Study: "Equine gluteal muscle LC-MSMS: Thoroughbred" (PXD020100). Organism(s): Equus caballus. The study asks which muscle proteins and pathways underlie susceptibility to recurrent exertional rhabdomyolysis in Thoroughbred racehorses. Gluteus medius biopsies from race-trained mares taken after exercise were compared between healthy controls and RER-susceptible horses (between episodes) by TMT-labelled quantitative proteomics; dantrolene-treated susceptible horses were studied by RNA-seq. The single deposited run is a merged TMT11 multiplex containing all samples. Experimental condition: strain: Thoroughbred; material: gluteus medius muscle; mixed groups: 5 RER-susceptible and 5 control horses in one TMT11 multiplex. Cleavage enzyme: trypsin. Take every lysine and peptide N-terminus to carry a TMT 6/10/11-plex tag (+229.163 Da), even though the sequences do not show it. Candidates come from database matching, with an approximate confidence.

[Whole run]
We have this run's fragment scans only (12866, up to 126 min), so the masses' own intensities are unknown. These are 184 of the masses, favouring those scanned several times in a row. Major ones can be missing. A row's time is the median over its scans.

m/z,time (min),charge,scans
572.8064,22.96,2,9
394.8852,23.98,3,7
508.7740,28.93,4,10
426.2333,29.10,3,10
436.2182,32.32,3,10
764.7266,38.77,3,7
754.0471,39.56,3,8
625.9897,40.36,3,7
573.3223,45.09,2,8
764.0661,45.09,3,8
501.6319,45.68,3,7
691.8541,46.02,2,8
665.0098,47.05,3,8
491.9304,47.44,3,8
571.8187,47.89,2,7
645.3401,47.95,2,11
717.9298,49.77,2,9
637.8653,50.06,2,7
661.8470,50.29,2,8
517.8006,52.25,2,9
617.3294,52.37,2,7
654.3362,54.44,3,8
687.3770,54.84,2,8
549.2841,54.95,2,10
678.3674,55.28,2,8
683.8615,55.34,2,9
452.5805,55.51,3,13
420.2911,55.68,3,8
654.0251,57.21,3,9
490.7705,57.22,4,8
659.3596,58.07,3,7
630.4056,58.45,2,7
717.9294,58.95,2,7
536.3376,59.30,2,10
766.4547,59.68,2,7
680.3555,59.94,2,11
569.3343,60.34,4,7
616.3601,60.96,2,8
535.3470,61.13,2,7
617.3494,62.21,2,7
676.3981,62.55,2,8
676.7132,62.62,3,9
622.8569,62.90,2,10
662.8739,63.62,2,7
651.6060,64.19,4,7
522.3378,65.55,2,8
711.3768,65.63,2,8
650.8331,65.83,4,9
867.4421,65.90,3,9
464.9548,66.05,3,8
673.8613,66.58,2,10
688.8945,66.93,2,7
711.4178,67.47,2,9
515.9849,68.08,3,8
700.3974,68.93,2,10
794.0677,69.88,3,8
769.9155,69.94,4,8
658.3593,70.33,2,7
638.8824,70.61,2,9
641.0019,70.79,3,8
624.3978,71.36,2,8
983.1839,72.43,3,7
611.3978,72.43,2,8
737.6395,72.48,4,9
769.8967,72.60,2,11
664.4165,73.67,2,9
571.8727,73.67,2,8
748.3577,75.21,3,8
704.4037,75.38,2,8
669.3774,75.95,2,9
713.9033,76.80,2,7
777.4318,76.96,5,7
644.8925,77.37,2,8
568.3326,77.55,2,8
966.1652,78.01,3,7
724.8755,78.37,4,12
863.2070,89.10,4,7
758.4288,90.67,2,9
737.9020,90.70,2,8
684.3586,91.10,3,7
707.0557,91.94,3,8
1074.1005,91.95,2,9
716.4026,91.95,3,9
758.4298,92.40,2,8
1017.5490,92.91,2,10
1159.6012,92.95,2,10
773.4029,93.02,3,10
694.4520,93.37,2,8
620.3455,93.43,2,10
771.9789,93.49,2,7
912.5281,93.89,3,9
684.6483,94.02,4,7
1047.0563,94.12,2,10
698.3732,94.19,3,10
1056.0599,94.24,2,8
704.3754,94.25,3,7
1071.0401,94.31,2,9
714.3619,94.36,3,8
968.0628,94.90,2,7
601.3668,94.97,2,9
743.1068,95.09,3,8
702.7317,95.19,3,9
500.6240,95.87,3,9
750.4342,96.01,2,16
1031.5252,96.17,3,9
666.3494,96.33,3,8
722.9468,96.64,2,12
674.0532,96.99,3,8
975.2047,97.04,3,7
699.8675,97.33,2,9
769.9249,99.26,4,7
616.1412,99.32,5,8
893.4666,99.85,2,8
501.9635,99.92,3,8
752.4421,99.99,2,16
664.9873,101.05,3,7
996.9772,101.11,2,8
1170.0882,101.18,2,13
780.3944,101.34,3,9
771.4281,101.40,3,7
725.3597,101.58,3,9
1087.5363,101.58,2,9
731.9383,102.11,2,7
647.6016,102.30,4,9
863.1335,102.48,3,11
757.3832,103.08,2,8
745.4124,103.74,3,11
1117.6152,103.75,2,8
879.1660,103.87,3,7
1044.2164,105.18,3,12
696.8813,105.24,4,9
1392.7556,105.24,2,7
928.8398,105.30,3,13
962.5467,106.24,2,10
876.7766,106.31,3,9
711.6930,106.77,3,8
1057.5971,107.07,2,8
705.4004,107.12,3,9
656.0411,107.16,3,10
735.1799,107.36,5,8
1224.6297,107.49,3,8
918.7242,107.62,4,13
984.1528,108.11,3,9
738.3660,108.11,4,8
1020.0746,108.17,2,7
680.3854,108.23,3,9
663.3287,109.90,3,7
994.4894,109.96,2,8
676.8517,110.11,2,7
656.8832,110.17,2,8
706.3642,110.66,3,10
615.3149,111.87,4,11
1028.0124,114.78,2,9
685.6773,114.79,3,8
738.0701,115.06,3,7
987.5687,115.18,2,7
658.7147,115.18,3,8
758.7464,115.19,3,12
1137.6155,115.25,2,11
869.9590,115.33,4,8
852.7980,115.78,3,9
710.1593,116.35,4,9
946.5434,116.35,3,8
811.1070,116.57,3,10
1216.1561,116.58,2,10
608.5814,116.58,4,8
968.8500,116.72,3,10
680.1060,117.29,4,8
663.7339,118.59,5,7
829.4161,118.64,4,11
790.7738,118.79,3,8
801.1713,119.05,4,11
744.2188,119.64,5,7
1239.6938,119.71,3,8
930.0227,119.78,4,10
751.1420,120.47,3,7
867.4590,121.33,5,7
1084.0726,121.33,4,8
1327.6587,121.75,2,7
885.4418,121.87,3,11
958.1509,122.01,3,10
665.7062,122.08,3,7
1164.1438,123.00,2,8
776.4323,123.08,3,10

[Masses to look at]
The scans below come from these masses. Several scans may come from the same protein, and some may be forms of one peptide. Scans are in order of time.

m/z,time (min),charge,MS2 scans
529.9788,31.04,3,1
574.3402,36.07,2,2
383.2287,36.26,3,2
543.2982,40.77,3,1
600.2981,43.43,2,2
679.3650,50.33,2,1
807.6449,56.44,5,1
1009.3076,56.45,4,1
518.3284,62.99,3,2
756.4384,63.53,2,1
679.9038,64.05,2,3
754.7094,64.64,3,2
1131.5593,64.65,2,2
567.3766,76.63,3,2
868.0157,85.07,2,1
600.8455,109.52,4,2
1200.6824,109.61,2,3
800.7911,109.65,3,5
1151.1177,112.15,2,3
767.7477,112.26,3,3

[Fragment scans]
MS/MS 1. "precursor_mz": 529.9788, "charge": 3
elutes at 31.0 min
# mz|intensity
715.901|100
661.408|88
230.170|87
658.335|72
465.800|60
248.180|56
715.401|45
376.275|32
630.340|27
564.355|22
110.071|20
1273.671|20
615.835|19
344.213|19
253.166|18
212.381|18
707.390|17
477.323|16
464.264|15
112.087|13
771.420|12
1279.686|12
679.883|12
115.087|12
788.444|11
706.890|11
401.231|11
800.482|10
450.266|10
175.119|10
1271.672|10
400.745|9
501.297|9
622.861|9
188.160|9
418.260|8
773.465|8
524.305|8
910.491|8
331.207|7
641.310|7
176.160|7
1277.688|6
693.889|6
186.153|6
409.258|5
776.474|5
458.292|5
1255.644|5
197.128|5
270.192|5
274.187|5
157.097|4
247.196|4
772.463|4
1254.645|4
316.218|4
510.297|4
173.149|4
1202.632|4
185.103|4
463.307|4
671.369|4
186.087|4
Peak identities: 376.275 y1+ +K, 477.323 y2+ +T, 564.355 y3+ +S, 661.408 y4+ +P, 331.207 y4++, 409.258 y5++ +R, 465.800 y6++ +I, 622.861 y9++ +GQE, 344.213 b1+ +N, 401.231 b2+ +G, 658.335 b4+ +QE, 771.420 b5+ +I, 464.264 b6++ +R, 800.482 y5-NH3+, 400.745 y5-NH3++, 641.310 b4-NH3+, 910.491 b6-NH3+, 316.218 a1+, 501.297 a3+, 630.340 a4+, 524.305 precursor-NH3+++, 112.087 imm R-NH3, 230.170 intact tag
Interpretation: NGQEIRPSTK
Estimated confidence: 99%

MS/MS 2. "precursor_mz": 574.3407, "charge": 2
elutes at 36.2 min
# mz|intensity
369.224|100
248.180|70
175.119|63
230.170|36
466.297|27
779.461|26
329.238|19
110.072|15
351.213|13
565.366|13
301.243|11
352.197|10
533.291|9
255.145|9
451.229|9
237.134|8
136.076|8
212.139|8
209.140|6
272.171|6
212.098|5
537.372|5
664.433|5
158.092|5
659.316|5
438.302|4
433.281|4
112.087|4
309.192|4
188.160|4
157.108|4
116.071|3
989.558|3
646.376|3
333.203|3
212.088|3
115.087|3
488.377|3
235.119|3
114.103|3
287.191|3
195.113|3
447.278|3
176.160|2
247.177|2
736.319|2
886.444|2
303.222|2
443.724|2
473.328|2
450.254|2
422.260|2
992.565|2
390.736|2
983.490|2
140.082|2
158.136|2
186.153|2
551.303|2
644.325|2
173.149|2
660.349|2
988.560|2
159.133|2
Peak identities: 175.119 y1+ +R, 272.171 y2+ +P, 369.224 y3+ +P, 329.238 b1+ +V, 466.297 b2+ +H, 565.366 b3+ +V, 664.433 b4+ +V, 779.461 b5+ +D, 157.108 y1-H2O+, 158.092 y1-NH3+, 255.145 y2-NH3+, 351.213 y3-H2O+, 352.197 y3-NH3+, 301.243 a1+, 438.302 a2+, 537.372 a3+, 195.113 internal PP, 209.140 internal HV-CO, 237.134 internal HV, 451.229 internal HVVD, 110.072 imm H, 112.087 imm R-NH3, 230.170 intact tag
Interpretation: VHVVDPPR
Estimated confidence: 99%

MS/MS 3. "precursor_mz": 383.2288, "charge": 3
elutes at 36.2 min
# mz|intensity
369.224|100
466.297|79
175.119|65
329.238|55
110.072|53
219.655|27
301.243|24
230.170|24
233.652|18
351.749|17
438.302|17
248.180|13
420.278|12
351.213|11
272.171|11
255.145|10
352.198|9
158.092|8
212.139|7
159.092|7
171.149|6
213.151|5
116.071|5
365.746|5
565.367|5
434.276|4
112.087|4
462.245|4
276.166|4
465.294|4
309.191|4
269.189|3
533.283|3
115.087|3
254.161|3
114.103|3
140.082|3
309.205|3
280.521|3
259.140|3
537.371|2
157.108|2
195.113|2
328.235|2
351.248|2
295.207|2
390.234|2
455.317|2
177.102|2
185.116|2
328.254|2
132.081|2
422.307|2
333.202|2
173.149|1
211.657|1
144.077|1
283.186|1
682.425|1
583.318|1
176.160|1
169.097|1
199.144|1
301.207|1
The same neutral mass as scan 2, at another charge and at about the same time. Recurring here: scan 2's b1+, b2+, b3+, y1+, y2+ and y3+.
Peak identities: 175.119 y1+ +R, 272.171 y2+ +P, 369.224 y3+ +P, 185.116 y3++, 583.318 y5+ +VD, 195.113 y5+++, 329.238 b1+ +V, 466.297 b2+ +H, 233.652 b2++, 565.367 b3+ +V, 283.186 b3++, 390.234 b5++ +VD, 157.108 y1-H2O+, 158.092 y1-NH3+, 254.161 y2-H2O+, 255.145 y2-NH3+, 351.213 y3-H2O+, 352.198 y3-NH3+, 301.243 a1+, 438.302 a2+, 537.371 a3+, 171.149 internal VV-CO, 199.144 internal VV, 110.072 imm H, 112.087 imm R-NH3, 230.170 intact tag
Interpretation: VHVVDPPR
Estimated confidence: 99%

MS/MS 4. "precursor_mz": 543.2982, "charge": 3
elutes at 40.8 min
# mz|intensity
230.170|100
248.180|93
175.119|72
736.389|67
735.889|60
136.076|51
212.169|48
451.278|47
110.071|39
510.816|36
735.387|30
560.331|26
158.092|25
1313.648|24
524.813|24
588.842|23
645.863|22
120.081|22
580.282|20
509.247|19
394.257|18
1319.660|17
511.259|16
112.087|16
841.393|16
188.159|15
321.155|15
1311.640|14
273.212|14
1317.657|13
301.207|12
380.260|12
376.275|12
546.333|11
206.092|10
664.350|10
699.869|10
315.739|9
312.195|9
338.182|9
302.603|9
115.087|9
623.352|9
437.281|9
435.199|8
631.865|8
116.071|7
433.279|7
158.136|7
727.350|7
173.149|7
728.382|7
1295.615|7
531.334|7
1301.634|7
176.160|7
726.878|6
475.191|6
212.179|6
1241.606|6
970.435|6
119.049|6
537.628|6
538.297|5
Peak identities: 175.119 y1+ +R, 338.182 y2+ +Y, 509.247 y4+ +GN, 580.282 y5+ +A, 727.350 y6+ +F, 841.393 y7+ +N, 970.435 y8+ +E, 664.350 y9++ +K, 301.207 b1+ +A, 394.257 b3++ +KE, 451.278 b4++ +N, 524.813 b5++ +F, 560.331 b6++ +A, 588.842 b7++ +G, 645.863 b8++ +N, 158.092 y1-NH3+, 321.155 y2-NH3+, 435.199 y3-NH3+, 273.212 a1+, 537.628 precursor-NH3+++, 112.087 imm R-NH3, 120.081 imm F, 136.076 imm Y, 230.170 intact tag
Interpretation: AKENFAGNYR
Estimated confidence: 99%

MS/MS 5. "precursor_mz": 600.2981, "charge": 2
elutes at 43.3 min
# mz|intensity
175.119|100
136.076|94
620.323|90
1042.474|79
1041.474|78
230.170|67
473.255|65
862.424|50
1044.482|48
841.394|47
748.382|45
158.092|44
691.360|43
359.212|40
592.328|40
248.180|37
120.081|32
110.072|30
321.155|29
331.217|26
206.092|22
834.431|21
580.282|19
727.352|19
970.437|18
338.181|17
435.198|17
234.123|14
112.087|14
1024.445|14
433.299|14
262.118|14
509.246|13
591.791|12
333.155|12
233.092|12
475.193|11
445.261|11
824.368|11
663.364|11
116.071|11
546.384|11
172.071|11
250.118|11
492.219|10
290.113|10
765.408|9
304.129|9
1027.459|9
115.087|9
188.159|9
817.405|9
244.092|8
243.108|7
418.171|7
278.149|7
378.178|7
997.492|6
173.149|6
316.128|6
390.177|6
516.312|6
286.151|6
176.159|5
Compared with scan 4, this peptide measures about 428.29 Da lighter. Shared peaks include scan 4's y1+, y2+, y4+, y5+, y6+ and y7+.
Peak identities: 175.119 y1+ +R, 338.181 y2+ +Y, 509.246 y4+ +GN, 580.282 y5+ +A, 727.352 y6+ +F, 841.394 y7+ +N, 359.212 b1+ +E, 473.255 b2+ +N, 620.323 b3+ +F, 691.360 b4+ +A, 748.382 b5+ +G, 862.424 b6+ +N, 158.092 y1-NH3+, 321.155 y2-NH3+, 435.198 y3-NH3+, 492.219 y4-NH3+, 824.368 y7-NH3+, 331.217 a1+, 445.261 a2+, 592.328 a3+, 663.364 a4+, 834.431 a6+, 591.791 precursor-NH3++, 172.071 internal GN, 234.123 internal NF-CO, 243.108 internal AGN, 262.118 internal NF, 333.155 internal NFA, 390.177 internal NFAG, 112.087 imm R-NH3, 120.081 imm F, 136.076 imm Y, 230.170 intact tag
Interpretation: ENFAGNYR
Estimated confidence: 99%

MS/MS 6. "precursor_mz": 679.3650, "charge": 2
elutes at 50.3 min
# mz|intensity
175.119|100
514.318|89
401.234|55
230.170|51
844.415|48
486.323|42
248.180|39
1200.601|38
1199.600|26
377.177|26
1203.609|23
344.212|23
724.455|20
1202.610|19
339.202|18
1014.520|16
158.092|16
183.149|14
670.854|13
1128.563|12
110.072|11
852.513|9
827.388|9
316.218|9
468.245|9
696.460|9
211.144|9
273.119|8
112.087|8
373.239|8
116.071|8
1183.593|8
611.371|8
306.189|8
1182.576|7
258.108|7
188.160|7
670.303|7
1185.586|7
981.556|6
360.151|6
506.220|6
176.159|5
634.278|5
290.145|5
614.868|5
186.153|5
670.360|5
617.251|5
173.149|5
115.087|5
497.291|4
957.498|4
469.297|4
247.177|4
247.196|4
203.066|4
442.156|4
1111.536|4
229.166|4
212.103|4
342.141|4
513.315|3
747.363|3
Peak identities: 175.119 y1+ +R, 290.145 y2+ +D, 377.177 y3+ +S, 506.220 y4+ +E, 634.278 y5+ +Q, 747.363 y6+ +I, 844.415 y7+ +P, 957.498 y8+ +L, 1014.520 y9+ +G, 344.212 b1+ +N, 401.234 b2+ +G, 514.318 b3+ +L, 611.371 b4+ +P, 724.455 b5+ +I, 852.513 b6+ +Q, 981.556 b7+ +E, 158.092 y1-NH3+, 273.119 y2-NH3+, 360.151 y3-NH3+, 617.251 y5-NH3+, 827.388 y7-NH3+, 497.291 b3-NH3+, 316.218 a1+, 373.239 a2+, 486.323 a3+, 696.460 a5+, 670.360 precursor-H2O++, 670.854 precursor-NH3++, 183.149 internal LP-CO, 203.066 internal SD, 211.144 internal LP, 258.108 internal QE, 339.202 internal PIQ, 468.245 internal PIQE, 670.303 internal PIQESD, 112.087 imm R-NH3, 230.170 intact tag
Interpretation: NGLPIQESDR
Estimated confidence: 99%

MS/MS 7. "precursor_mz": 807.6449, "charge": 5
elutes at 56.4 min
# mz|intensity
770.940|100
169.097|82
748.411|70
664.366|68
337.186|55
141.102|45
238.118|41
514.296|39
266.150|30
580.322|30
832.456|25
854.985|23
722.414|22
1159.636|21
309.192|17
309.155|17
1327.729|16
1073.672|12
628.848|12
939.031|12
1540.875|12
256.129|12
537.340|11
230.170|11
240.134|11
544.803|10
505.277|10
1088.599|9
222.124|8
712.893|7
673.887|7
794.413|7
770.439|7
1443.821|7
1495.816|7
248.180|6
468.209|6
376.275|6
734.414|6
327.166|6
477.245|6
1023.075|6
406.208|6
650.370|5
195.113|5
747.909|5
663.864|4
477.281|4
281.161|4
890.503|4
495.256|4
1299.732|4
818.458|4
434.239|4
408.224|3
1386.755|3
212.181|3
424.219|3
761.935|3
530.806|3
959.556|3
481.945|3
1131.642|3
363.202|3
Peak identities: 376.275 y1+ +K, 1073.672 y5+, 537.340 y5++, 673.887 y8++ +SGE, 1443.821 y9+ +P, 722.414 y9++, 481.945 y9+++, 1540.875 y10+ +P, 770.940 y10++, 514.296 y10+++, 854.985 y12++ +PA, 890.503 y13++ +A, 939.031 y14++ +P, 1023.075 y16++ +PA, 959.556 b4+, 1088.599 b5+ +E, 544.803 b5++, 1159.636 b6+ +A, 580.322 b6++, 628.848 b7++ +P, 1327.729 b8+ +A, 664.366 b8++, 712.893 b9++ +P, 1495.816 b10+ +A, 748.411 b10++, 832.456 b12++ +PA, 761.935 y10-H2O++, 1131.642 a6+, 1299.732 a8+, 141.102 internal AP-CO, 169.097 internal AP, 195.113 internal PP, 238.118 internal PAS-H2O, 240.134 internal APA, 256.129 internal PAS, 266.150 internal PAP, 327.166 internal APAS, 337.186 internal APAP, 363.202 internal PAPP, 424.219 internal PAPAS, 434.239 internal PAPAP, 468.209 internal PPSGE, 495.256 internal PAPASA, 505.277 internal PAPAPA, 230.170 intact tag
Interpretation: KEENEAPAPAPAPASAPAPAPAPPSGEPNKEK
Estimated confidence: 99%

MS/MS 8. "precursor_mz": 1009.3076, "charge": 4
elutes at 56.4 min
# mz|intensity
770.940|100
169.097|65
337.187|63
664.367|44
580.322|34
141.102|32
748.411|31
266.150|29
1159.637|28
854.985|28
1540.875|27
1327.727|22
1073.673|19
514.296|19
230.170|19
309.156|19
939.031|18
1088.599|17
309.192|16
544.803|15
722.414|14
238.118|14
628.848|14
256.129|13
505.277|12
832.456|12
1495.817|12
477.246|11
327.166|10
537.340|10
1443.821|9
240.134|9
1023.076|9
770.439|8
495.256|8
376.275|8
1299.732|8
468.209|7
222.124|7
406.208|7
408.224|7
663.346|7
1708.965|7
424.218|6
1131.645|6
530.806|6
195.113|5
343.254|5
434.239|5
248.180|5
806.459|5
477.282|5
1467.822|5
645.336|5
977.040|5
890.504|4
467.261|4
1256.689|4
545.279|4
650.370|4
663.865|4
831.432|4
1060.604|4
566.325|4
Same neutral mass as scan 7, in a different charge state and at about the same time. Shared peaks include scan 7's y9++, y10+, y10++, y10+++, y12++, y13++, y14++ and y16++.
Peak identities: 376.275 y1+ +K, 1073.673 y5+, 537.340 y5++, 1443.821 y9+, 722.414 y9++, 1540.875 y10+ +P, 770.940 y10++, 514.296 y10+++, 806.459 y11++ +A, 1708.965 y12+ +P, 854.985 y12++, 890.504 y13++ +A, 939.031 y14++ +P, 1023.076 y16++ +PA, 1088.599 b5+, 544.803 b5++, 1159.637 b6+ +A, 580.322 b6++, 1256.689 b7+ +P, 628.848 b7++, 1327.727 b8+ +A, 664.367 b8++, 1495.817 b10+ +PA, 748.411 b10++, 832.456 b12++ +PA, 1060.604 a5+, 1131.645 a6+, 1299.732 a8+, 1467.822 a10+, 141.102 internal AP-CO, 169.097 internal AP, 195.113 internal PP, 238.118 internal PAS-H2O, 240.134 internal APA, 256.129 internal PAS, 266.150 internal PAP, 327.166 internal APAS, 337.187 internal APAP, 424.218 internal PAPAS, 434.239 internal PAPAP, 468.209 internal PPSGE, 495.256 internal PAPASA, 505.277 internal PAPAPA, 230.170 intact tag
Interpretation: KEENEAPAPAPAPASAPAPAPAPPSGEPNKEK
Estimated confidence: 90%

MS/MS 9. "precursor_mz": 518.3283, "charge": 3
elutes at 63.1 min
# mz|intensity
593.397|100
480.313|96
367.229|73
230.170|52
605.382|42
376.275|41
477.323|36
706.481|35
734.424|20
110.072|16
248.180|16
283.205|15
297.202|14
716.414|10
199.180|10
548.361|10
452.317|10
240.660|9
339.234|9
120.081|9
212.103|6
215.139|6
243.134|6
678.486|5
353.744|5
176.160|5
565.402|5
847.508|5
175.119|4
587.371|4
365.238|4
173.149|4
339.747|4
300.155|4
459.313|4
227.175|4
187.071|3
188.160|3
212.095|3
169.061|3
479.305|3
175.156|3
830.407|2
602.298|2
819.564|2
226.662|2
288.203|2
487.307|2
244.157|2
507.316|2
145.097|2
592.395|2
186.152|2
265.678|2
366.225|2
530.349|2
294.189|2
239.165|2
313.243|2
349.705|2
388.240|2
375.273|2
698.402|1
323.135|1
Peak identities: 376.275 y1+ +K, 477.323 y2+ +T, 239.165 y2++, 548.361 y3+ +A, 605.382 y4+ +G, 734.424 y5+ +E, 847.508 y6+ +I, 367.229 b1+ +H, 480.313 b2+ +I, 240.660 b2++, 593.397 b3+ +L, 297.202 b3++, 706.481 b4+ +I, 353.744 b4++, 819.564 b5+ +I, 459.313 y2-H2O+, 530.349 y3-H2O+, 265.678 y3-H2O++, 587.371 y4-H2O+, 294.189 y4-H2O++, 716.414 y5-H2O+, 339.234 a1+, 452.317 a2+, 565.402 a3+, 678.486 a4+, 169.061 internal EG-H2O, 187.071 internal EG, 199.180 internal IL-CO, 215.139 internal IE-CO, 227.175 internal IL, 243.134 internal IE, 300.155 internal IEG, 110.072 imm H, 230.170 intact tag
Interpretation: HILIIEGATK
Estimated confidence: 99%

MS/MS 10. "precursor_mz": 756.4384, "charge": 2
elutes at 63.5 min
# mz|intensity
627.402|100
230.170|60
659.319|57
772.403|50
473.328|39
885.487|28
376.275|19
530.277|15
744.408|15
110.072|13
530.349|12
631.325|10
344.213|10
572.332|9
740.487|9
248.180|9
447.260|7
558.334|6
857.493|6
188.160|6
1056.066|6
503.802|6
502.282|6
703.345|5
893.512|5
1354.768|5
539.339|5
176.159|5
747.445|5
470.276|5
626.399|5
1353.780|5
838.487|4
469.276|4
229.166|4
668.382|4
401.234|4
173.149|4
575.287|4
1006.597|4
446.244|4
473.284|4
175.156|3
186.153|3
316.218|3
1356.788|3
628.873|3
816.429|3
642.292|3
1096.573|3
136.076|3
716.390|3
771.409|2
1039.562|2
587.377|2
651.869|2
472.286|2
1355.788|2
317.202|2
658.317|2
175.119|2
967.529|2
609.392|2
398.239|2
Peak identities: 376.275 y1+ +K, 473.328 y2+ +P, 530.349 y3+ +G, 627.402 y4+ +P, 740.487 y5+ +I, 344.213 b1+ +N, 401.234 b2+ +G, 530.277 b3+ +E, 659.319 b4+ +E, 772.403 b5+ +I, 885.487 b6+ +I, 1039.562 b8+ +PG, 609.392 y4-H2O+, 642.292 b4-NH3+, 316.218 a1+, 502.282 a3+, 631.325 a4+, 744.408 a5+, 857.493 a6+, 747.445 precursor-H2O++, 230.170 intact tag
Interpretation: NGEEIIPGPK
Estimated confidence: 99%
Probable co-eluting peptide: SEEQLKEEGIEYK [z=3] - 446.244 b2+, 539.339 y2+, 575.287 b3+, 668.382 y3+, 703.345 b4+, 816.429 b5+, 838.487 y5+, 967.529 y6+, 1096.573 y7+

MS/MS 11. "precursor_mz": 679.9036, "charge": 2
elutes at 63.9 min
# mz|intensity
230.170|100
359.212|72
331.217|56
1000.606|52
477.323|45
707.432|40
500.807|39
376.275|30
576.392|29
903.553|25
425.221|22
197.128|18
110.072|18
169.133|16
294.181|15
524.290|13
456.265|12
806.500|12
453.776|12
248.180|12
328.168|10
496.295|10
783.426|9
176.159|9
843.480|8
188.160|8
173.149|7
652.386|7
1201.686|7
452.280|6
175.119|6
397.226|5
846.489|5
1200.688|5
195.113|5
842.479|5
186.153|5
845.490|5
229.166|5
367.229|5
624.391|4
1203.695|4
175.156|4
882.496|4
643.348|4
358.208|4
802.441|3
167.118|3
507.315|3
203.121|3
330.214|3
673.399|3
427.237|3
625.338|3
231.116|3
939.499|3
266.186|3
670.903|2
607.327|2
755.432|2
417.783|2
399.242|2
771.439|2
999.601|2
Peak identities: 376.275 y1+ +K, 477.323 y2+ +T, 576.392 y3+ +V, 707.432 y4+ +M, 806.500 y5+ +V, 903.553 y6+ +P, 452.280 y6++, 1000.606 y7+ +P, 500.807 y7++, 359.212 b1+ +E, 456.265 b2+ +P, 652.386 b4+ +PV, 783.426 b5+ +M, 882.496 b6+ +V, 331.217 a1+, 624.391 a4+, 755.432 a5+, 670.903 precursor-H2O++, 167.118 internal PP-CO, 169.133 internal PV-CO, 195.113 internal PP, 197.128 internal PV, 203.121 internal VM-CO, 231.116 internal VM, 294.181 internal PPV, 328.168 internal PVM, 425.221 internal PPVM, 427.237 internal PVMV, 524.290 internal PPVMV, 625.338 internal PPVMVT, 230.170 intact tag
Interpretation: EPPVMVTK
Estimated confidence: 99%

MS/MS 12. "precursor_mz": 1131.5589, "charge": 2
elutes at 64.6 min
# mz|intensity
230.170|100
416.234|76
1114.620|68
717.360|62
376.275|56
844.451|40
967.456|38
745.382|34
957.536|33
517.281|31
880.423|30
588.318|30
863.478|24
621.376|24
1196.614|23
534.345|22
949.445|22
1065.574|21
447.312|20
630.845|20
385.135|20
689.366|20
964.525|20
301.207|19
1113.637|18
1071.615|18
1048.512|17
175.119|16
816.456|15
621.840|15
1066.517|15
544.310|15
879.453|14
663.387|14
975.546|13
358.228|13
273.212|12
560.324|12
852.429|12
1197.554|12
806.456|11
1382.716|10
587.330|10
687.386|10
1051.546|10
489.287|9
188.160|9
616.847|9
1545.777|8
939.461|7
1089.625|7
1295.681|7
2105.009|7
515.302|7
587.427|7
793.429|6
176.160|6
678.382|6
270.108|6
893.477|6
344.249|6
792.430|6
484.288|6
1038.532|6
Peak identities: 376.275 y1+ +K, 447.312 y2+ +A, 534.345 y3+ +S, 621.376 y4+ +S, 806.456 y6+ +GQ, 863.478 y7+ +G, 964.525 y8+ +T, 1065.574 y9+ +T, 1196.614 y10+ +M, 1295.681 y11+ +V, 1382.716 y12+ +S, 1545.777 y13+ +Y, 301.207 b1+ +A, 416.234 b2+ +D, 517.281 b3+ +T, 588.318 b4+ +A, 717.360 b5+ +E, 880.423 b6+ +Y, 967.456 b7+ +S, 1066.517 b8+ +V, 1197.554 b9+ +M, 949.445 b7-H2O+, 1048.512 b8-H2O+, 273.212 a1+, 489.287 a3+, 560.324 a4+, 689.366 a5+, 852.429 a6+, 939.461 a7+, 1038.532 a8+, 230.170 intact tag
Interpretation: ADTAEYSVMTTGGQSSAK
Estimated confidence: 99%

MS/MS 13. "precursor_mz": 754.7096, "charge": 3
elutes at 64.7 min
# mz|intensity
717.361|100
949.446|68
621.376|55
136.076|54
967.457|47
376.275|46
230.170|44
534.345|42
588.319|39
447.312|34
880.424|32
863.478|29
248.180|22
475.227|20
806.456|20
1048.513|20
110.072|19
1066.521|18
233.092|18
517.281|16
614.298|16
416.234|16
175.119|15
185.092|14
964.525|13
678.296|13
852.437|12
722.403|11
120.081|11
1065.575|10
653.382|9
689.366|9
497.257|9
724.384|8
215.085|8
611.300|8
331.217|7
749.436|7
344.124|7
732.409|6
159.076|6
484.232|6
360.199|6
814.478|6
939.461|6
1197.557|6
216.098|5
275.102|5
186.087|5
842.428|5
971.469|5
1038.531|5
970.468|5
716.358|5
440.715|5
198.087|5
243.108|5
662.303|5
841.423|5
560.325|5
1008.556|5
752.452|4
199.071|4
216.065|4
The same neutral mass as scan 12, in a different charge state and at about the same time. Recurring here: that scan's y1+, y2+, y3+, y4+, y6+, y7+, y8+ and y9+.
Peak identities: 376.275 y1+ +K, 447.312 y2+ +A, 534.345 y3+ +S, 621.376 y4+ +S, 749.436 y5+ +Q, 806.456 y6+ +G, 863.478 y7+ +G, 964.525 y8+ +T, 1065.575 y9+ +T, 416.234 b2+ +AD, 517.281 b3+ +T, 588.319 b4+ +A, 717.361 b5+ +E, 880.424 b6+ +Y, 967.457 b7+ +S, 1066.521 b8+ +V, 1197.557 b9+ +M, 732.409 y5-NH3+, 949.446 b7-H2O+, 1048.513 b8-H2O+, 560.325 a4+, 689.366 a5+, 939.461 a7+, 1038.531 a8+, 159.076 internal TG, 186.087 internal GQ, 198.087 internal QS-H2O, 216.098 internal QS, 243.108 internal GGQ, 136.076 imm Y, 230.170 intact tag
Interpretation: ADTAEYSVMTTGGQSSAK
Estimated confidence: 99%
Probable co-eluting peptide: M[+15.9949]EGDLNEMEIQLNHANR [z=3] - 175.119 y1+, 360.199 y3+, 497.257 y4+, 611.300 y5+, 678.296 b4+, 724.384 y6+

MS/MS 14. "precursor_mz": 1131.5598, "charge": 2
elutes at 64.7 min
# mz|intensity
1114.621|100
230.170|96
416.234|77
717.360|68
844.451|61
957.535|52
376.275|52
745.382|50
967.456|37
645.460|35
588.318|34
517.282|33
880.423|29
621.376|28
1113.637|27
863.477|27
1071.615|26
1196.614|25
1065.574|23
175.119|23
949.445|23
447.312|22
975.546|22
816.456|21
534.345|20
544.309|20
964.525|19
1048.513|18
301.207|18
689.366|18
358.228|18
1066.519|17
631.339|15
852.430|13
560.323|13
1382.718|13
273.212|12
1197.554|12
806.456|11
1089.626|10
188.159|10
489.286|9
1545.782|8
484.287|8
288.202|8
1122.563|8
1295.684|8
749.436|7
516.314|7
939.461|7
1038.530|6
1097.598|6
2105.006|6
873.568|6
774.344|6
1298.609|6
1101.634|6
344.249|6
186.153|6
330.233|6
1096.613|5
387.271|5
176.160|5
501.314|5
Same precursor as scan 12 and at about the same time. Recurring here: scan 12's y6+, y7+, y8+, y9+, y10+, y11+, y12+ and y13+.
Peak identities: 376.275 y1+ +K, 447.312 y2+ +A, 534.345 y3+ +S, 621.376 y4+ +S, 749.436 y5+ +Q, 806.456 y6+ +G, 863.477 y7+ +G, 964.525 y8+ +T, 1065.574 y9+ +T, 1196.614 y10+ +M, 1295.684 y11+ +V, 1382.718 y12+ +S, 1545.782 y13+ +Y, 301.207 b1+ +A, 416.234 b2+ +D, 517.282 b3+ +T, 588.318 b4+ +A, 717.360 b5+ +E, 880.423 b6+ +Y, 967.456 b7+ +S, 1066.519 b8+ +V, 1197.554 b9+ +M, 1298.609 b10+ +T, 949.445 b7-H2O+, 1048.513 b8-H2O+, 273.212 a1+, 489.286 a3+, 560.323 a4+, 689.366 a5+, 852.430 a6+, 939.461 a7+, 1038.530 a8+, 1122.563 precursor-H2O++, 230.170 intact tag
Interpretation: ADTAEYSVMTTGGQSSAK
Estimated confidence: 99%

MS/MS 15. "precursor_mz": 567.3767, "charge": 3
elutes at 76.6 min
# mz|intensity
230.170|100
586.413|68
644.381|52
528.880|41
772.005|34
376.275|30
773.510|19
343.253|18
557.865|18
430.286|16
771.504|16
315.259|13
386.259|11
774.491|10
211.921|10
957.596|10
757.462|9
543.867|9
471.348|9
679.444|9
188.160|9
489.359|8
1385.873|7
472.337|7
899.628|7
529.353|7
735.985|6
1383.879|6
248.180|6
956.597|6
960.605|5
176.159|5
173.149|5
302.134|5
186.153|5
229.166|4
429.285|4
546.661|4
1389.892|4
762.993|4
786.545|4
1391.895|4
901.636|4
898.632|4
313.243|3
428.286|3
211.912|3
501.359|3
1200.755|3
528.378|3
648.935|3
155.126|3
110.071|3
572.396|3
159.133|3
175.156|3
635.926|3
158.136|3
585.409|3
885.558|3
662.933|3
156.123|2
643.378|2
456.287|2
Peak identities: 376.275 y1+ +K, 489.359 y2+ +L, 586.413 y3+ +P, 472.337 y4++ +K, 528.880 y5++ +L, 635.926 y7++ +VD, 679.444 y8++ +S, 343.253 b1+ +L, 430.286 b2+ +S, 529.353 b3+ +V, 644.381 b4+ +D, 757.462 b5+ +L, 557.865 b6++ +K, 662.933 b8++ +PL, 471.348 y2-H2O+, 315.259 a1+, 501.359 a3+, 302.134 internal SVD, 230.170 intact tag
Interpretation: LSVDLKPLK
Estimated confidence: 99%

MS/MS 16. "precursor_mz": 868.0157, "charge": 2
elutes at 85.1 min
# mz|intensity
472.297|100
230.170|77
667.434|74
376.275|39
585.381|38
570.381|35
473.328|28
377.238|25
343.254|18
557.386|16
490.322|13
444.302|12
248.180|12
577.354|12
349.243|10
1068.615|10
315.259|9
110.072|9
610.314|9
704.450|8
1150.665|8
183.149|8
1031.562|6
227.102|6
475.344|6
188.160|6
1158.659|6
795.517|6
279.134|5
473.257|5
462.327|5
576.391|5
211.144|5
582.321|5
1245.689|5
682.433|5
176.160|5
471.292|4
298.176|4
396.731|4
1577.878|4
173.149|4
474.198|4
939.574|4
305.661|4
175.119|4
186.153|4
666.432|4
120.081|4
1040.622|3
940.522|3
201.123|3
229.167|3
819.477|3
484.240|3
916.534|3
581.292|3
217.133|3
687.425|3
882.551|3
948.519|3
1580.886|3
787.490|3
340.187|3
Peak identities: 376.275 y1+ +K, 473.328 y2+ +P, 570.381 y3+ +P, 667.434 y4+ +P, 940.522 y7+ +SGE, 1150.665 y9+ +PI, 343.254 b1+ +L, 472.297 b2+ +E, 585.381 b3+ +I, 682.433 b4+ +P, 795.517 b5+ +I, 882.551 b6+ +S, 939.574 b7+ +G, 1068.615 b8+ +E, 315.259 a1+, 444.302 a2+, 557.386 a3+, 1040.622 a8+, 183.149 internal IP-CO, 201.123 internal IS, 211.144 internal IP, 227.102 internal EP, 298.176 internal PIS, 340.187 internal EIP, 484.240 internal PISGE, 581.292 internal PISGEP, 230.170 intact tag
Interpretation: LEIPISGEPPPK
Estimated confidence: 99%

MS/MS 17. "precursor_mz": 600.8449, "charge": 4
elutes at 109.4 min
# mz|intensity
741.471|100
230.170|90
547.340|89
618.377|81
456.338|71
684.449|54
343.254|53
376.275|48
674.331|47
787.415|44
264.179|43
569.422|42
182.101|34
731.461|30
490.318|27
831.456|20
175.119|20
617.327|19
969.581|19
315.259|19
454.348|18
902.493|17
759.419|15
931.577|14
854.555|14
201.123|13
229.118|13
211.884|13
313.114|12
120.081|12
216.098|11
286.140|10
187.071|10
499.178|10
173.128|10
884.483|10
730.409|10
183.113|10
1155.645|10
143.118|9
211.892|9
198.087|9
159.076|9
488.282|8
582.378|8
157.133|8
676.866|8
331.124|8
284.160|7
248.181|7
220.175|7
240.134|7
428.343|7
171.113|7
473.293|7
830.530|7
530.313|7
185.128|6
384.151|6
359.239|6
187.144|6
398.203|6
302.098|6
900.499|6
Peak identities: 376.275 y1+ +K, 490.318 y2+ +N, 547.340 y3+ +G, 618.377 y4+ +A, 731.461 y5+ +I, 830.530 y6+ +V, 931.577 y7+ +T, 343.254 b1+ +I, 456.338 b2+ +I, 569.422 b3+ +L, 684.449 b4+ +D, 741.471 b5+ +G, 854.555 b6+ +L, 969.581 b7+ +D, 1155.645 b9+ +AD, 473.293 y2-NH3+, 530.313 y3-NH3+, 315.259 a1+, 428.343 a2+, 143.118 internal GL-CO, 157.133 internal IA-CO, 159.076 internal DA-CO, 171.113 internal GL, 173.128 internal TV-CO, 183.113 internal TV-H2O, 185.128 internal IA, 187.071 internal DA, 198.087 internal NT-H2O, 201.123 internal TV, 216.098 internal NT, 229.118 internal LD, 286.140 internal LDG, 302.098 internal DAD, 313.114 internal DNT-H2O, 331.124 internal DNT, 230.170 intact tag
Interpretation: IILDGLDADNTVTVIAGNK
Estimated confidence: 99%

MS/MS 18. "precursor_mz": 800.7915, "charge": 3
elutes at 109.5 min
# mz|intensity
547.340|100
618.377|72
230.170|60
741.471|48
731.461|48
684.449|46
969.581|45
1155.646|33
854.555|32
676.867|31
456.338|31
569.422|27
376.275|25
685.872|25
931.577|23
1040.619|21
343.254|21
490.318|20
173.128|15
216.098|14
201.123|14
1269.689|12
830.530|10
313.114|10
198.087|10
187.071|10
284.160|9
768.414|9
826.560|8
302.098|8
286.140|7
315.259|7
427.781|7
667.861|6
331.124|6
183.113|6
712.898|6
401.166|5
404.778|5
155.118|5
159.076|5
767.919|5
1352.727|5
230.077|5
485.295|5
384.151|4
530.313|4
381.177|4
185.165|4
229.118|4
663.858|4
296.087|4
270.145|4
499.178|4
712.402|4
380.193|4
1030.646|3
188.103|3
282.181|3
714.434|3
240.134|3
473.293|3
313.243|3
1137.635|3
Same neutral mass as scan 17, at another charge and at about the same time. The peaks in common include scan 17's b9+, y1+, y2+, y3+, y4+, y5+, y6+ and y7+.
Peak identities: 376.275 y1+ +K, 490.318 y2+ +N, 547.340 y3+ +G, 618.377 y4+ +A, 731.461 y5+ +I, 830.530 y6+ +V, 931.577 y7+ +T, 1030.646 y8+ +V, 343.254 b1+ +I, 456.338 b2+ +I, 569.422 b3+ +L, 684.449 b4+ +D, 741.471 b5+ +G, 854.555 b6+ +L, 969.581 b7+ +D, 1040.619 b8+ +A, 1155.646 b9+ +D, 1269.689 b10+ +N, 473.293 y2-NH3+, 530.313 y3-NH3+, 714.434 y5-NH3+, 1137.635 b9-H2O+, 1352.727 b11-H2O+, 315.259 a1+, 826.560 a6+, 159.076 internal DA-CO, 173.128 internal TV-CO, 183.113 internal TV-H2O, 187.071 internal DA, 188.103 internal NT-CO, 198.087 internal NT-H2O, 201.123 internal TV, 216.098 internal NT, 229.118 internal LD, 230.077 internal DN, 286.140 internal LDG, 302.098 internal DAD, 313.114 internal DNT-H2O, 331.124 internal DNT, 401.166 internal DGLD, 230.170 intact tag
Interpretation: IILDGLDADNTVTVIAGNK
Estimated confidence: 99%

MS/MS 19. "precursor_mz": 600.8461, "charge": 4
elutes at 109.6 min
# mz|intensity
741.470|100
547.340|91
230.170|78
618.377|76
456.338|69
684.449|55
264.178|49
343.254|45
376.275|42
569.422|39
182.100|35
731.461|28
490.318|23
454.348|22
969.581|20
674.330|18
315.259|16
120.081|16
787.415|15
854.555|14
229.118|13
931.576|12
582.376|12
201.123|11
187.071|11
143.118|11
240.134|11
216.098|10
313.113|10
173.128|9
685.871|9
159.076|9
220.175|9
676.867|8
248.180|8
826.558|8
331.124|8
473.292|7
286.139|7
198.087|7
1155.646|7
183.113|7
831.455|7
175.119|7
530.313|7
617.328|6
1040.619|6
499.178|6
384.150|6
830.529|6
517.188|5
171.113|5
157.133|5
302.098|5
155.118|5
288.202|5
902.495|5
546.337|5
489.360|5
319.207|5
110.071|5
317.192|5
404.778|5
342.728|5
The same neutral mass as scan 18, at another charge and at about the same time. Recurring here: scan 18's b9+, y1+, y2+, y3+, y4+, y5+, y6+ and y7+.
Peak identities: 376.275 y1+ +K, 490.318 y2+ +N, 547.340 y3+ +G, 618.377 y4+ +A, 731.461 y5+ +I, 830.529 y6+ +V, 931.576 y7+ +T, 343.254 b1+ +I, 456.338 b2+ +I, 569.422 b3+ +L, 684.449 b4+ +D, 741.470 b5+ +G, 854.555 b6+ +L, 969.581 b7+ +D, 1040.619 b8+ +A, 1155.646 b9+ +D, 473.292 y2-NH3+, 530.313 y3-NH3+, 315.259 a1+, 826.558 a6+, 143.118 internal GL-CO, 159.076 internal DA-CO, 171.113 internal GL, 173.128 internal TV-CO, 183.113 internal TV-H2O, 187.071 internal DA, 198.087 internal NT-H2O, 201.123 internal TV, 216.098 internal NT, 229.118 internal LD, 286.139 internal LDG, 302.098 internal DAD, 313.113 internal DNT-H2O, 331.124 internal DNT, 230.170 intact tag
Interpretation: IILDGLDADNTVTVIAGNK
Estimated confidence: 99%

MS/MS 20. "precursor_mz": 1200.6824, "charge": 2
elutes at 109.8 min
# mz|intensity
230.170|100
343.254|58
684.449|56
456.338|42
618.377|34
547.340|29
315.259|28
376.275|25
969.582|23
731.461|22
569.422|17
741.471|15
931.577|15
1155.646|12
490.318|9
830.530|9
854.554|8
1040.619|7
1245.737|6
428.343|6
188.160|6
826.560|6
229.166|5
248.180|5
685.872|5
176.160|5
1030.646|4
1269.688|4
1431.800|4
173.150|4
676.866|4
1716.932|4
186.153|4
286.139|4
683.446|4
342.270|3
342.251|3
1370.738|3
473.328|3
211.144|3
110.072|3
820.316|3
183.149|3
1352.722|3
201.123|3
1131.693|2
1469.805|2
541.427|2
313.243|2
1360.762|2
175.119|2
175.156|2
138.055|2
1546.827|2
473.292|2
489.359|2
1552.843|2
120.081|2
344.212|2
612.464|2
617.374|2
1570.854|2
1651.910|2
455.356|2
Same neutral mass as scan 17, in a different charge state and at about the same time. The peaks in common include scan 17's b9+, y1+, y2+, y3+, y4+, y5+, y6+ and y7+.
Peak identities: 376.275 y1+ +K, 490.318 y2+ +N, 547.340 y3+ +G, 618.377 y4+ +A, 731.461 y5+ +I, 830.530 y6+ +V, 931.577 y7+ +T, 1030.646 y8+ +V, 1131.693 y9+ +T, 1245.737 y10+ +N, 1360.762 y11+ +D, 1431.800 y12+ +A, 1546.827 y13+ +D, 1716.932 y15+ +GL, 343.254 b1+ +I, 456.338 b2+ +I, 569.422 b3+ +L, 684.449 b4+ +D, 741.471 b5+ +G, 854.554 b6+ +L, 969.582 b7+ +D, 1040.619 b8+ +A, 1155.646 b9+ +D, 1269.688 b10+ +N, 1370.738 b11+ +T, 1469.805 b12+ +V, 1570.854 b13+ +T, 473.292 y2-NH3+, 1352.722 b11-H2O+, 1552.843 b13-H2O+, 1651.910 b14-H2O+, 315.259 a1+, 428.343 a2+, 541.427 a3+, 826.560 a6+, 201.123 internal TV, 286.139 internal LDG, 230.170 intact tag
Interpretation: IILDGLDADNTVTVIAGNK
Estimated confidence: 99%

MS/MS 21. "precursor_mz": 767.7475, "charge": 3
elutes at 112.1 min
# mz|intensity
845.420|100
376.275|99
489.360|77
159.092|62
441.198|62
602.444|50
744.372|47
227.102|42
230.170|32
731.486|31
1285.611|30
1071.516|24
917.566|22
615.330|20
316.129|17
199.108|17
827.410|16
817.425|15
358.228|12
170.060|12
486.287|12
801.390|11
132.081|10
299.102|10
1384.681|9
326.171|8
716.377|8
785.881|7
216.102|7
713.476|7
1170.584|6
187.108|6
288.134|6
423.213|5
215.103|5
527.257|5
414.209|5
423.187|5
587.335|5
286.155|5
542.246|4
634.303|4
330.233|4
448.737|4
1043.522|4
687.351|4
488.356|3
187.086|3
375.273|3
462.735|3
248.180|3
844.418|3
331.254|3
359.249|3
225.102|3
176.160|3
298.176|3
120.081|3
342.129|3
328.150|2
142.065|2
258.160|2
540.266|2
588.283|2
Peak identities: 376.275 y1+ +K, 489.360 y2+ +L, 602.444 y3+ +L, 731.486 y4+ +E, 917.566 y5+ +W, 358.228 b1+ +Q, 486.287 b2+ +Q, 615.330 b3+ +E, 744.372 b4+ +E, 845.420 b5+ +T, 1071.516 b7+ +PE, 1170.584 b8+ +V, 1285.611 b9+ +D, 1384.681 b10+ +V, 359.249 y1-NH3+, 713.476 y4-H2O+, 827.410 b5-H2O+, 330.233 a1+, 587.335 a3+, 716.377 a4+, 817.425 a5+, 1043.522 a7+, 187.108 internal VD-CO, 199.108 internal TP, 215.103 internal VD, 227.102 internal PE, 258.160 internal VW-CO, 286.155 internal VW, 288.134 internal WE-CO, 316.129 internal WE, 326.171 internal PEV, 328.150 internal ETP, 441.198 internal PEVD, 540.266 internal PEVDV, 159.092 imm W, 230.170 intact tag
Interpretation: QQEETPEVDVWELLK
Estimated confidence: 99%

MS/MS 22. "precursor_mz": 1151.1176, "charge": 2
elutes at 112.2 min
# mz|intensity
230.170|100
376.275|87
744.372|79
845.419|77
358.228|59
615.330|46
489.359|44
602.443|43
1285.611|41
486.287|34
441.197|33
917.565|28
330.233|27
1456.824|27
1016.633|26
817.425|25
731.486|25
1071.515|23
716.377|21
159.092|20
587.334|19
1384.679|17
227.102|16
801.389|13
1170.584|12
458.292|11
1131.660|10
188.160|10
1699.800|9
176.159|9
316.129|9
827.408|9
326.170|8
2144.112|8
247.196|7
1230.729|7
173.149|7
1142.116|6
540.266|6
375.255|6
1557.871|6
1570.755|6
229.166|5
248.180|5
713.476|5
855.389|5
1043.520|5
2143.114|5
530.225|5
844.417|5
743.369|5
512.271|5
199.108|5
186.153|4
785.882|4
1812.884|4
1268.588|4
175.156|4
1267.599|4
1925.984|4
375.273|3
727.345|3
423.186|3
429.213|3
The same neutral mass as scan 21, in a different charge state and at about the same time. Shared peaks include that scan's b8+, b9+, b10+, y1+, y2+, y3+, y4+ and y5+.
Peak identities: 376.275 y1+ +K, 489.359 y2+ +L, 602.443 y3+ +L, 731.486 y4+ +E, 917.565 y5+ +W, 1016.633 y6+ +V, 1131.660 y7+ +D, 1230.729 y8+ +V, 1456.824 y10+ +PE, 1557.871 y11+ +T, 358.228 b1+ +Q, 486.287 b2+ +Q, 615.330 b3+ +E, 744.372 b4+ +E, 845.419 b5+ +T, 1071.515 b7+ +PE, 1170.584 b8+ +V, 1285.611 b9+ +D, 1384.679 b10+ +V, 1570.755 b11+ +W, 1699.800 b12+ +E, 1812.884 b13+ +L, 1925.984 b14+ +L, 713.476 y4-H2O+, 727.345 b4-NH3+, 827.408 b5-H2O+, 1267.599 b9-H2O+, 1268.588 b9-NH3+, 330.233 a1+, 458.292 a2+, 587.334 a3+, 716.377 a4+, 817.425 a5+, 1043.520 a7+, 1142.116 precursor-H2O++, 199.108 internal TP, 227.102 internal PE, 316.129 internal WE, 326.170 internal PEV, 429.213 internal WEL, 441.197 internal PEVD, 530.225 internal DVWE, 540.266 internal PEVDV, 159.092 imm W, 230.170 intact tag
Interpretation: QQEETPEVDVWELLK
Estimated confidence: 99%

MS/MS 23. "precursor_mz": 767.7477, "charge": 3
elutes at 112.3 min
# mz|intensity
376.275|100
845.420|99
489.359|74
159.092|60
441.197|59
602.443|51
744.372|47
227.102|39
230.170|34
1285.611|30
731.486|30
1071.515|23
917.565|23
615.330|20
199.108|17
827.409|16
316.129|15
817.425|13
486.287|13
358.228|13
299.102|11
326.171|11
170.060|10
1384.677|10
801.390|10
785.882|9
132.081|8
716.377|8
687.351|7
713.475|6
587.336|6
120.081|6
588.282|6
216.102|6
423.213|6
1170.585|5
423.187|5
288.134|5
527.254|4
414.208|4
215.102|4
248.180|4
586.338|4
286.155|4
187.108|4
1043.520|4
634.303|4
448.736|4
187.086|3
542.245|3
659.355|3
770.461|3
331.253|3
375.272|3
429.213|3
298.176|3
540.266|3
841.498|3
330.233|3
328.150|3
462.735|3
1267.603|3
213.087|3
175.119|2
Same precursor as scan 21 and at about the same time. Shared peaks include that scan's b8+, b9+, b10+, y1+, y2+, y3+, y4+ and y5+.
Peak identities: 376.275 y1+ +K, 489.359 y2+ +L, 602.443 y3+ +L, 731.486 y4+ +E, 917.565 y5+ +W, 358.228 b1+ +Q, 486.287 b2+ +Q, 615.330 b3+ +E, 744.372 b4+ +E, 845.420 b5+ +T, 1071.515 b7+ +PE, 1170.585 b8+ +V, 1285.611 b9+ +D, 1384.677 b10+ +V, 713.475 y4-H2O+, 827.409 b5-H2O+, 1267.603 b9-H2O+, 330.233 a1+, 587.336 a3+, 716.377 a4+, 817.425 a5+, 1043.520 a7+, 187.108 internal VD-CO, 199.108 internal TP, 215.102 internal VD, 227.102 internal PE, 286.155 internal VW, 288.134 internal WE-CO, 316.129 internal WE, 326.171 internal PEV, 328.150 internal ETP, 429.213 internal WEL, 441.197 internal PEVD, 540.266 internal PEVDV, 159.092 imm W, 230.170 intact tag
Interpretation: QQEETPEVDVWELLK
Estimated confidence: 99%

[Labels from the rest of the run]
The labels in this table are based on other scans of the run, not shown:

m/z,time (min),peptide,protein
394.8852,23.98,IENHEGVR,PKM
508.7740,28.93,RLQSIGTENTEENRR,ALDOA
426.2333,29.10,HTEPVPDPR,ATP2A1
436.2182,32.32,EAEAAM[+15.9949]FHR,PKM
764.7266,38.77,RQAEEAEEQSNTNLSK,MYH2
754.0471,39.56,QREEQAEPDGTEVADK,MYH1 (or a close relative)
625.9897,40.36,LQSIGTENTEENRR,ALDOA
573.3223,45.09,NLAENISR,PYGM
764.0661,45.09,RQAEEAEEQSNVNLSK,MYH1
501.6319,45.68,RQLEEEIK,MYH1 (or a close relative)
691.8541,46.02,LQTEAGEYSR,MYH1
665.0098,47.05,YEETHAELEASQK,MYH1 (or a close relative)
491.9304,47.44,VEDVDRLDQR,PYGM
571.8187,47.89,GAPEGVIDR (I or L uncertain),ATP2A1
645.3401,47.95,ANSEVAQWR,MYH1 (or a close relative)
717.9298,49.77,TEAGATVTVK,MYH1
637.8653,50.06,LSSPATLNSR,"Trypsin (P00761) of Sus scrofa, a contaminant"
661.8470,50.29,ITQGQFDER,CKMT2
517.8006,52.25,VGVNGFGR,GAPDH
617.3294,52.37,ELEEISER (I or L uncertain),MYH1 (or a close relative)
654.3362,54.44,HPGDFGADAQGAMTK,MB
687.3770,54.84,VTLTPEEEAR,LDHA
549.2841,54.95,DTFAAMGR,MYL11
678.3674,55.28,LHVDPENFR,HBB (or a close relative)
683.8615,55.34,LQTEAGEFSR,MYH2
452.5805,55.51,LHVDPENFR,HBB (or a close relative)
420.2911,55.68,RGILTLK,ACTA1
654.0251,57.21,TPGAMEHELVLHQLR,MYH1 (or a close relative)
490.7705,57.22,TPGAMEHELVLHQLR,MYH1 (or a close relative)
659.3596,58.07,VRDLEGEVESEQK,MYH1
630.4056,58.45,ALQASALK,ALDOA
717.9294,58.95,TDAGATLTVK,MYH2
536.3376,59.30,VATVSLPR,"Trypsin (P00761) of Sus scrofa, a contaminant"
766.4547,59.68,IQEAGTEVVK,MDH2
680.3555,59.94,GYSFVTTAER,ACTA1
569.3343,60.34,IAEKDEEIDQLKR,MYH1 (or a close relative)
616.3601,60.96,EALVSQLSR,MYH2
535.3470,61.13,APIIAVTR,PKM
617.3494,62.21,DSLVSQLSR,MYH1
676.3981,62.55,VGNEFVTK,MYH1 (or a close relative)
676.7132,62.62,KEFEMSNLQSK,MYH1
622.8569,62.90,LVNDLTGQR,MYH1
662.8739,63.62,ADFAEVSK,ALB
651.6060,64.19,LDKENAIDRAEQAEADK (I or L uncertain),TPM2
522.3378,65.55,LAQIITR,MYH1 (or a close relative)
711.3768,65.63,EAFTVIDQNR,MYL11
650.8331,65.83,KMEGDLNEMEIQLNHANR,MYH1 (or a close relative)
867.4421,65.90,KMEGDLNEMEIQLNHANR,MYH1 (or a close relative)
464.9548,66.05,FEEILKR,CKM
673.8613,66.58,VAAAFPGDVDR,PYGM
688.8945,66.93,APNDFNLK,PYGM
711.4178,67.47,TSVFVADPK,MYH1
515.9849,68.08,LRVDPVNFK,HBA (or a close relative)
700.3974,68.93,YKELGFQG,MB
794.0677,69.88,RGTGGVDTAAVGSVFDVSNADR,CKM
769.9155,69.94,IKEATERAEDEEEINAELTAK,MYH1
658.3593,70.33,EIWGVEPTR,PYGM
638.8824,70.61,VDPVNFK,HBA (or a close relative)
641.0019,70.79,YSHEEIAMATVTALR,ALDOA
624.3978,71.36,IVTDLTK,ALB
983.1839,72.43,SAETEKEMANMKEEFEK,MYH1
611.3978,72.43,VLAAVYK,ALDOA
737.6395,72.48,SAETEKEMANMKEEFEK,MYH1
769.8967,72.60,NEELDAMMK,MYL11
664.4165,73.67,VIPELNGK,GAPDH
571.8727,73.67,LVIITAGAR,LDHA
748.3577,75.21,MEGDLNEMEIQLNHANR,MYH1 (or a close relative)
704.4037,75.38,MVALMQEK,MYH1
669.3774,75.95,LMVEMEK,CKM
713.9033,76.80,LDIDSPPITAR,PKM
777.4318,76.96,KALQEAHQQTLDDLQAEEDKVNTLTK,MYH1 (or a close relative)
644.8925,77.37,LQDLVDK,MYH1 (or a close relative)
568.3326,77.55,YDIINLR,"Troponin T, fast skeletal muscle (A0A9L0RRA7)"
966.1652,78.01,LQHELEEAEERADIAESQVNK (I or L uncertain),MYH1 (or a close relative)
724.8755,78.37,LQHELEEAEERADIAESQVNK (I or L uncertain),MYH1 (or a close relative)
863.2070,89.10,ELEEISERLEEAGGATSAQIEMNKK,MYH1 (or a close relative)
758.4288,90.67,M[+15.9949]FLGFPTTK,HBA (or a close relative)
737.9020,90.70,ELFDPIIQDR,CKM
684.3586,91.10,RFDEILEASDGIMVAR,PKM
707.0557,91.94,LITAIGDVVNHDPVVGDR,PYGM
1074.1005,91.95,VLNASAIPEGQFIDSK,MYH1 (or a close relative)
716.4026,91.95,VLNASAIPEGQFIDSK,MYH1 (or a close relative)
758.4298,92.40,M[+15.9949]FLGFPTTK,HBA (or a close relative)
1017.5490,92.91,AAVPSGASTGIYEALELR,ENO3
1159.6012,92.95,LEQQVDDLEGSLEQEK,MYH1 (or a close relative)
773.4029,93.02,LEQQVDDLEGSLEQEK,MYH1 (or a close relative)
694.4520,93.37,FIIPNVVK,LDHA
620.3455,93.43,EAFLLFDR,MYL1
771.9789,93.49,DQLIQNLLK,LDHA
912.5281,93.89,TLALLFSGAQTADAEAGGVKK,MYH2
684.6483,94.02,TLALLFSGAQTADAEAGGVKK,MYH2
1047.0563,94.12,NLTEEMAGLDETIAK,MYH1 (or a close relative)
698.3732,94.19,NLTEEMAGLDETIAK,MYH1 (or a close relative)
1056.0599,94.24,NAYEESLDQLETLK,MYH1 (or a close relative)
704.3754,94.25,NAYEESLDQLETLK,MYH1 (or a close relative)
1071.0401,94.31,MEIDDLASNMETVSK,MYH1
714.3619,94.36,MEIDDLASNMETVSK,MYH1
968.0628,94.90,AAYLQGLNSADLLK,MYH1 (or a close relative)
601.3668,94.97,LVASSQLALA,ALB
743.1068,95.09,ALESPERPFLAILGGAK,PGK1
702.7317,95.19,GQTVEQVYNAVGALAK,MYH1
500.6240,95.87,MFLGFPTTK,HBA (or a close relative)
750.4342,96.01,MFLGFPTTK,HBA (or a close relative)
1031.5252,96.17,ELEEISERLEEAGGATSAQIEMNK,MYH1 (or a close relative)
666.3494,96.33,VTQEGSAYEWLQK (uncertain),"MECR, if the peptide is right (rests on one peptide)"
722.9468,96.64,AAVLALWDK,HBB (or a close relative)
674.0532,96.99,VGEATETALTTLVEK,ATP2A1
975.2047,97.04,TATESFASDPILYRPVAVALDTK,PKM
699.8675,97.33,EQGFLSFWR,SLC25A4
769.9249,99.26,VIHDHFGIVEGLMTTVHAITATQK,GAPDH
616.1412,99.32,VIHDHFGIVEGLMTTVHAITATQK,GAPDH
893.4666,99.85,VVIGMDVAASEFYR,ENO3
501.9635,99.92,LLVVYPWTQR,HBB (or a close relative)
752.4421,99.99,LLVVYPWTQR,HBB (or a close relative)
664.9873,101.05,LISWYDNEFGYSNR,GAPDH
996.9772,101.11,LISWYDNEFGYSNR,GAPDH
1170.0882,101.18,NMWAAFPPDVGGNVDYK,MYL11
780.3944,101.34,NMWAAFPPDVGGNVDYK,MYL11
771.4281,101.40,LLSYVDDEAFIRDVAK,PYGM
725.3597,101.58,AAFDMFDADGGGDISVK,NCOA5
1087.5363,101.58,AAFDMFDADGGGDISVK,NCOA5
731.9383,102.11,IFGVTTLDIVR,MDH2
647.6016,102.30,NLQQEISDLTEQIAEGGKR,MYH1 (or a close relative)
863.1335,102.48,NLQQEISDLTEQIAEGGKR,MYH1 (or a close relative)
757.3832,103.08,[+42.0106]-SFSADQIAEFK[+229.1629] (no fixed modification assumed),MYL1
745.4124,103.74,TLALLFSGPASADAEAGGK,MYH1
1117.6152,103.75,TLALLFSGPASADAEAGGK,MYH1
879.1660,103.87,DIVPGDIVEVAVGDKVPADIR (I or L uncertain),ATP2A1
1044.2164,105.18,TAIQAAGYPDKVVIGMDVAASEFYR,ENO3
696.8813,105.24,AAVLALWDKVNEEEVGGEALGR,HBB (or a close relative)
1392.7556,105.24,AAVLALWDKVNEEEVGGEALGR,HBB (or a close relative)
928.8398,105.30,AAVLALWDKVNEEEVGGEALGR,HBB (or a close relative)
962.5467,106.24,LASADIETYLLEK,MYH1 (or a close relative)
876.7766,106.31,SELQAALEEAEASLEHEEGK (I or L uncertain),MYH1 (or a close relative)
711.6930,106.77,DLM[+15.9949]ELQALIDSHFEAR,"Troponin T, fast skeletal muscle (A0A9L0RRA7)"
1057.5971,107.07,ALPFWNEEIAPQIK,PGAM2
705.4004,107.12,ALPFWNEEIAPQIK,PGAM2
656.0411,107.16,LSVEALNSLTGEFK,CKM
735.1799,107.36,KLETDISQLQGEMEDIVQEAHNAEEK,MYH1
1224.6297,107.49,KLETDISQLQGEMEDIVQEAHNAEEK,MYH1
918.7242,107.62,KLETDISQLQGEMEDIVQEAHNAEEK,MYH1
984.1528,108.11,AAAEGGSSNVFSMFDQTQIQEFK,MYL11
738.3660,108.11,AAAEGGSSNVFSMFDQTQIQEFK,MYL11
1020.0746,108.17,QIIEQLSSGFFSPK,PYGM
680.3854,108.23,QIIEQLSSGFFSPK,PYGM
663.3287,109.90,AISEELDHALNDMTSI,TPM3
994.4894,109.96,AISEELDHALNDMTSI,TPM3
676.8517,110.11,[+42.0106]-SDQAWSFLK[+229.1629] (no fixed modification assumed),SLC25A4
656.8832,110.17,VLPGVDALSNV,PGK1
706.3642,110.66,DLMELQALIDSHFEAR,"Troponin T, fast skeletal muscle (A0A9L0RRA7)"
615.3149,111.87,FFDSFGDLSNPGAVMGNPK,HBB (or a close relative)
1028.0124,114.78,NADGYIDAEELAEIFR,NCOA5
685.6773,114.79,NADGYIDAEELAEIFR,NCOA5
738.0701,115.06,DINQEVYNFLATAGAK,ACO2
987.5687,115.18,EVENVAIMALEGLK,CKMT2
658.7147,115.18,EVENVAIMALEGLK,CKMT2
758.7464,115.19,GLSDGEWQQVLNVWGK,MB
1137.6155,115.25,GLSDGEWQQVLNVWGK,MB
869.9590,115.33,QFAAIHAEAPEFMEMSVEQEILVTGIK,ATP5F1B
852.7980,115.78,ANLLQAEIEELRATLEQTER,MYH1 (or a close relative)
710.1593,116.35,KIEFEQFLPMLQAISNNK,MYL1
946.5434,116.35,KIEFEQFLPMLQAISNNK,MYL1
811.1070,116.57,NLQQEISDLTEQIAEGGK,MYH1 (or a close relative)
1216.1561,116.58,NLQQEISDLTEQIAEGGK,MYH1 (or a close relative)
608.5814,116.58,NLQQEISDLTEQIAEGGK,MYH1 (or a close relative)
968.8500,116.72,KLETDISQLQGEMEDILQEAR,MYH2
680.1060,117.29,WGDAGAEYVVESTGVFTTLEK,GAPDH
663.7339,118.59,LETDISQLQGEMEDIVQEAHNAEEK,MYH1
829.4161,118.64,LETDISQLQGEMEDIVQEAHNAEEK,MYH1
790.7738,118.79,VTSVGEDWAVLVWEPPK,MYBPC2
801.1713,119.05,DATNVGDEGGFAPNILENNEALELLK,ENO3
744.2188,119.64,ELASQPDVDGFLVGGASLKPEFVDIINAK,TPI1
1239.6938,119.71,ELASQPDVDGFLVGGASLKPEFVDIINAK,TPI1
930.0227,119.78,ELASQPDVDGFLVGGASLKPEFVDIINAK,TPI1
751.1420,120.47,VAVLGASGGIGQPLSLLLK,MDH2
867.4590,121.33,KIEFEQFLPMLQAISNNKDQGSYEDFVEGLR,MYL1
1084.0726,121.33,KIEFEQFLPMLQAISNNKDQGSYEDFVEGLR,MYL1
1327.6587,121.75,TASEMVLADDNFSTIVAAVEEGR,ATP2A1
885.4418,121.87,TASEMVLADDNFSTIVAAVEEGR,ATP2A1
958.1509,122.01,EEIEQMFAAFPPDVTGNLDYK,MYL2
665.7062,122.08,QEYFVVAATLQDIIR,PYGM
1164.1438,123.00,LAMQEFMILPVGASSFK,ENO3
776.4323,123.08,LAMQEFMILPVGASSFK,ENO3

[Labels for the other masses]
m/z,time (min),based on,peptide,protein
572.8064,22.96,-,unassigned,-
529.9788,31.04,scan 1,NGQEIRPSTK,MYBPC1
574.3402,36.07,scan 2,VHVVDPPR,MYBPC1
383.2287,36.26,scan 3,VHVVDPPR,MYBPC1
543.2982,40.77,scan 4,AKENFAGNYR,MYBPC1
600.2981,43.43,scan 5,ENFAGNYR,MYBPC1
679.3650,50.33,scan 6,NGLPIQESDR,MYBPC1
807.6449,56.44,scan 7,KEENEAPAPAPAPASAPAPAPAPPSGEPNKEK,MYBPC1
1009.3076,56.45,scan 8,KEENEAPAPAPAPASAPAPAPAPPSGEPNKEK,MYBPC1
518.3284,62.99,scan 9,HILIIEGATK,MYBPC1
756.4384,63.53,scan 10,NGEEIIPGPK,MYBPC1
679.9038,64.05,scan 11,EPPVMVTK,MYBPC1
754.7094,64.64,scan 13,ADTAEYSVMTTGGQSSAK,MYBPC1
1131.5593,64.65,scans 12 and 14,ADTAEYSVMTTGGQSSAK,MYBPC1
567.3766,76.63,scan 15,LSVDLKPLK,MYBPC1
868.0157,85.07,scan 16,LEIPISGEPPPK,MYBPC1
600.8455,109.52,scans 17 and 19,IILDGLDADNTVTVIAGNK,MYBPC1
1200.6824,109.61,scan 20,IILDGLDADNTVTVIAGNK,MYBPC1
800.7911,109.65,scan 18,IILDGLDADNTVTVIAGNK,MYBPC1
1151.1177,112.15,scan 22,QQEETPEVDVWELLK,MYBPC1
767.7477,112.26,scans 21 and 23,QQEETPEVDVWELLK,MYBPC1

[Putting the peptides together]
- Scans 1, 2, 3, 4, 5, 6, 7, 8, 9, 10, 11, 12, 13, 14, 15, 16, 17, 18, 19, 20, 21, 22 and 23: 14 peptides of Myosin-binding protein C, slow-type (MYBPC1, A0A3Q2L3W6). These scans cover residues 7-38, 169-178, 238-252, 325-334, 376-383, 414-423, 435-471, 504-513, 553-579 and 582-593 of its 1189 residues.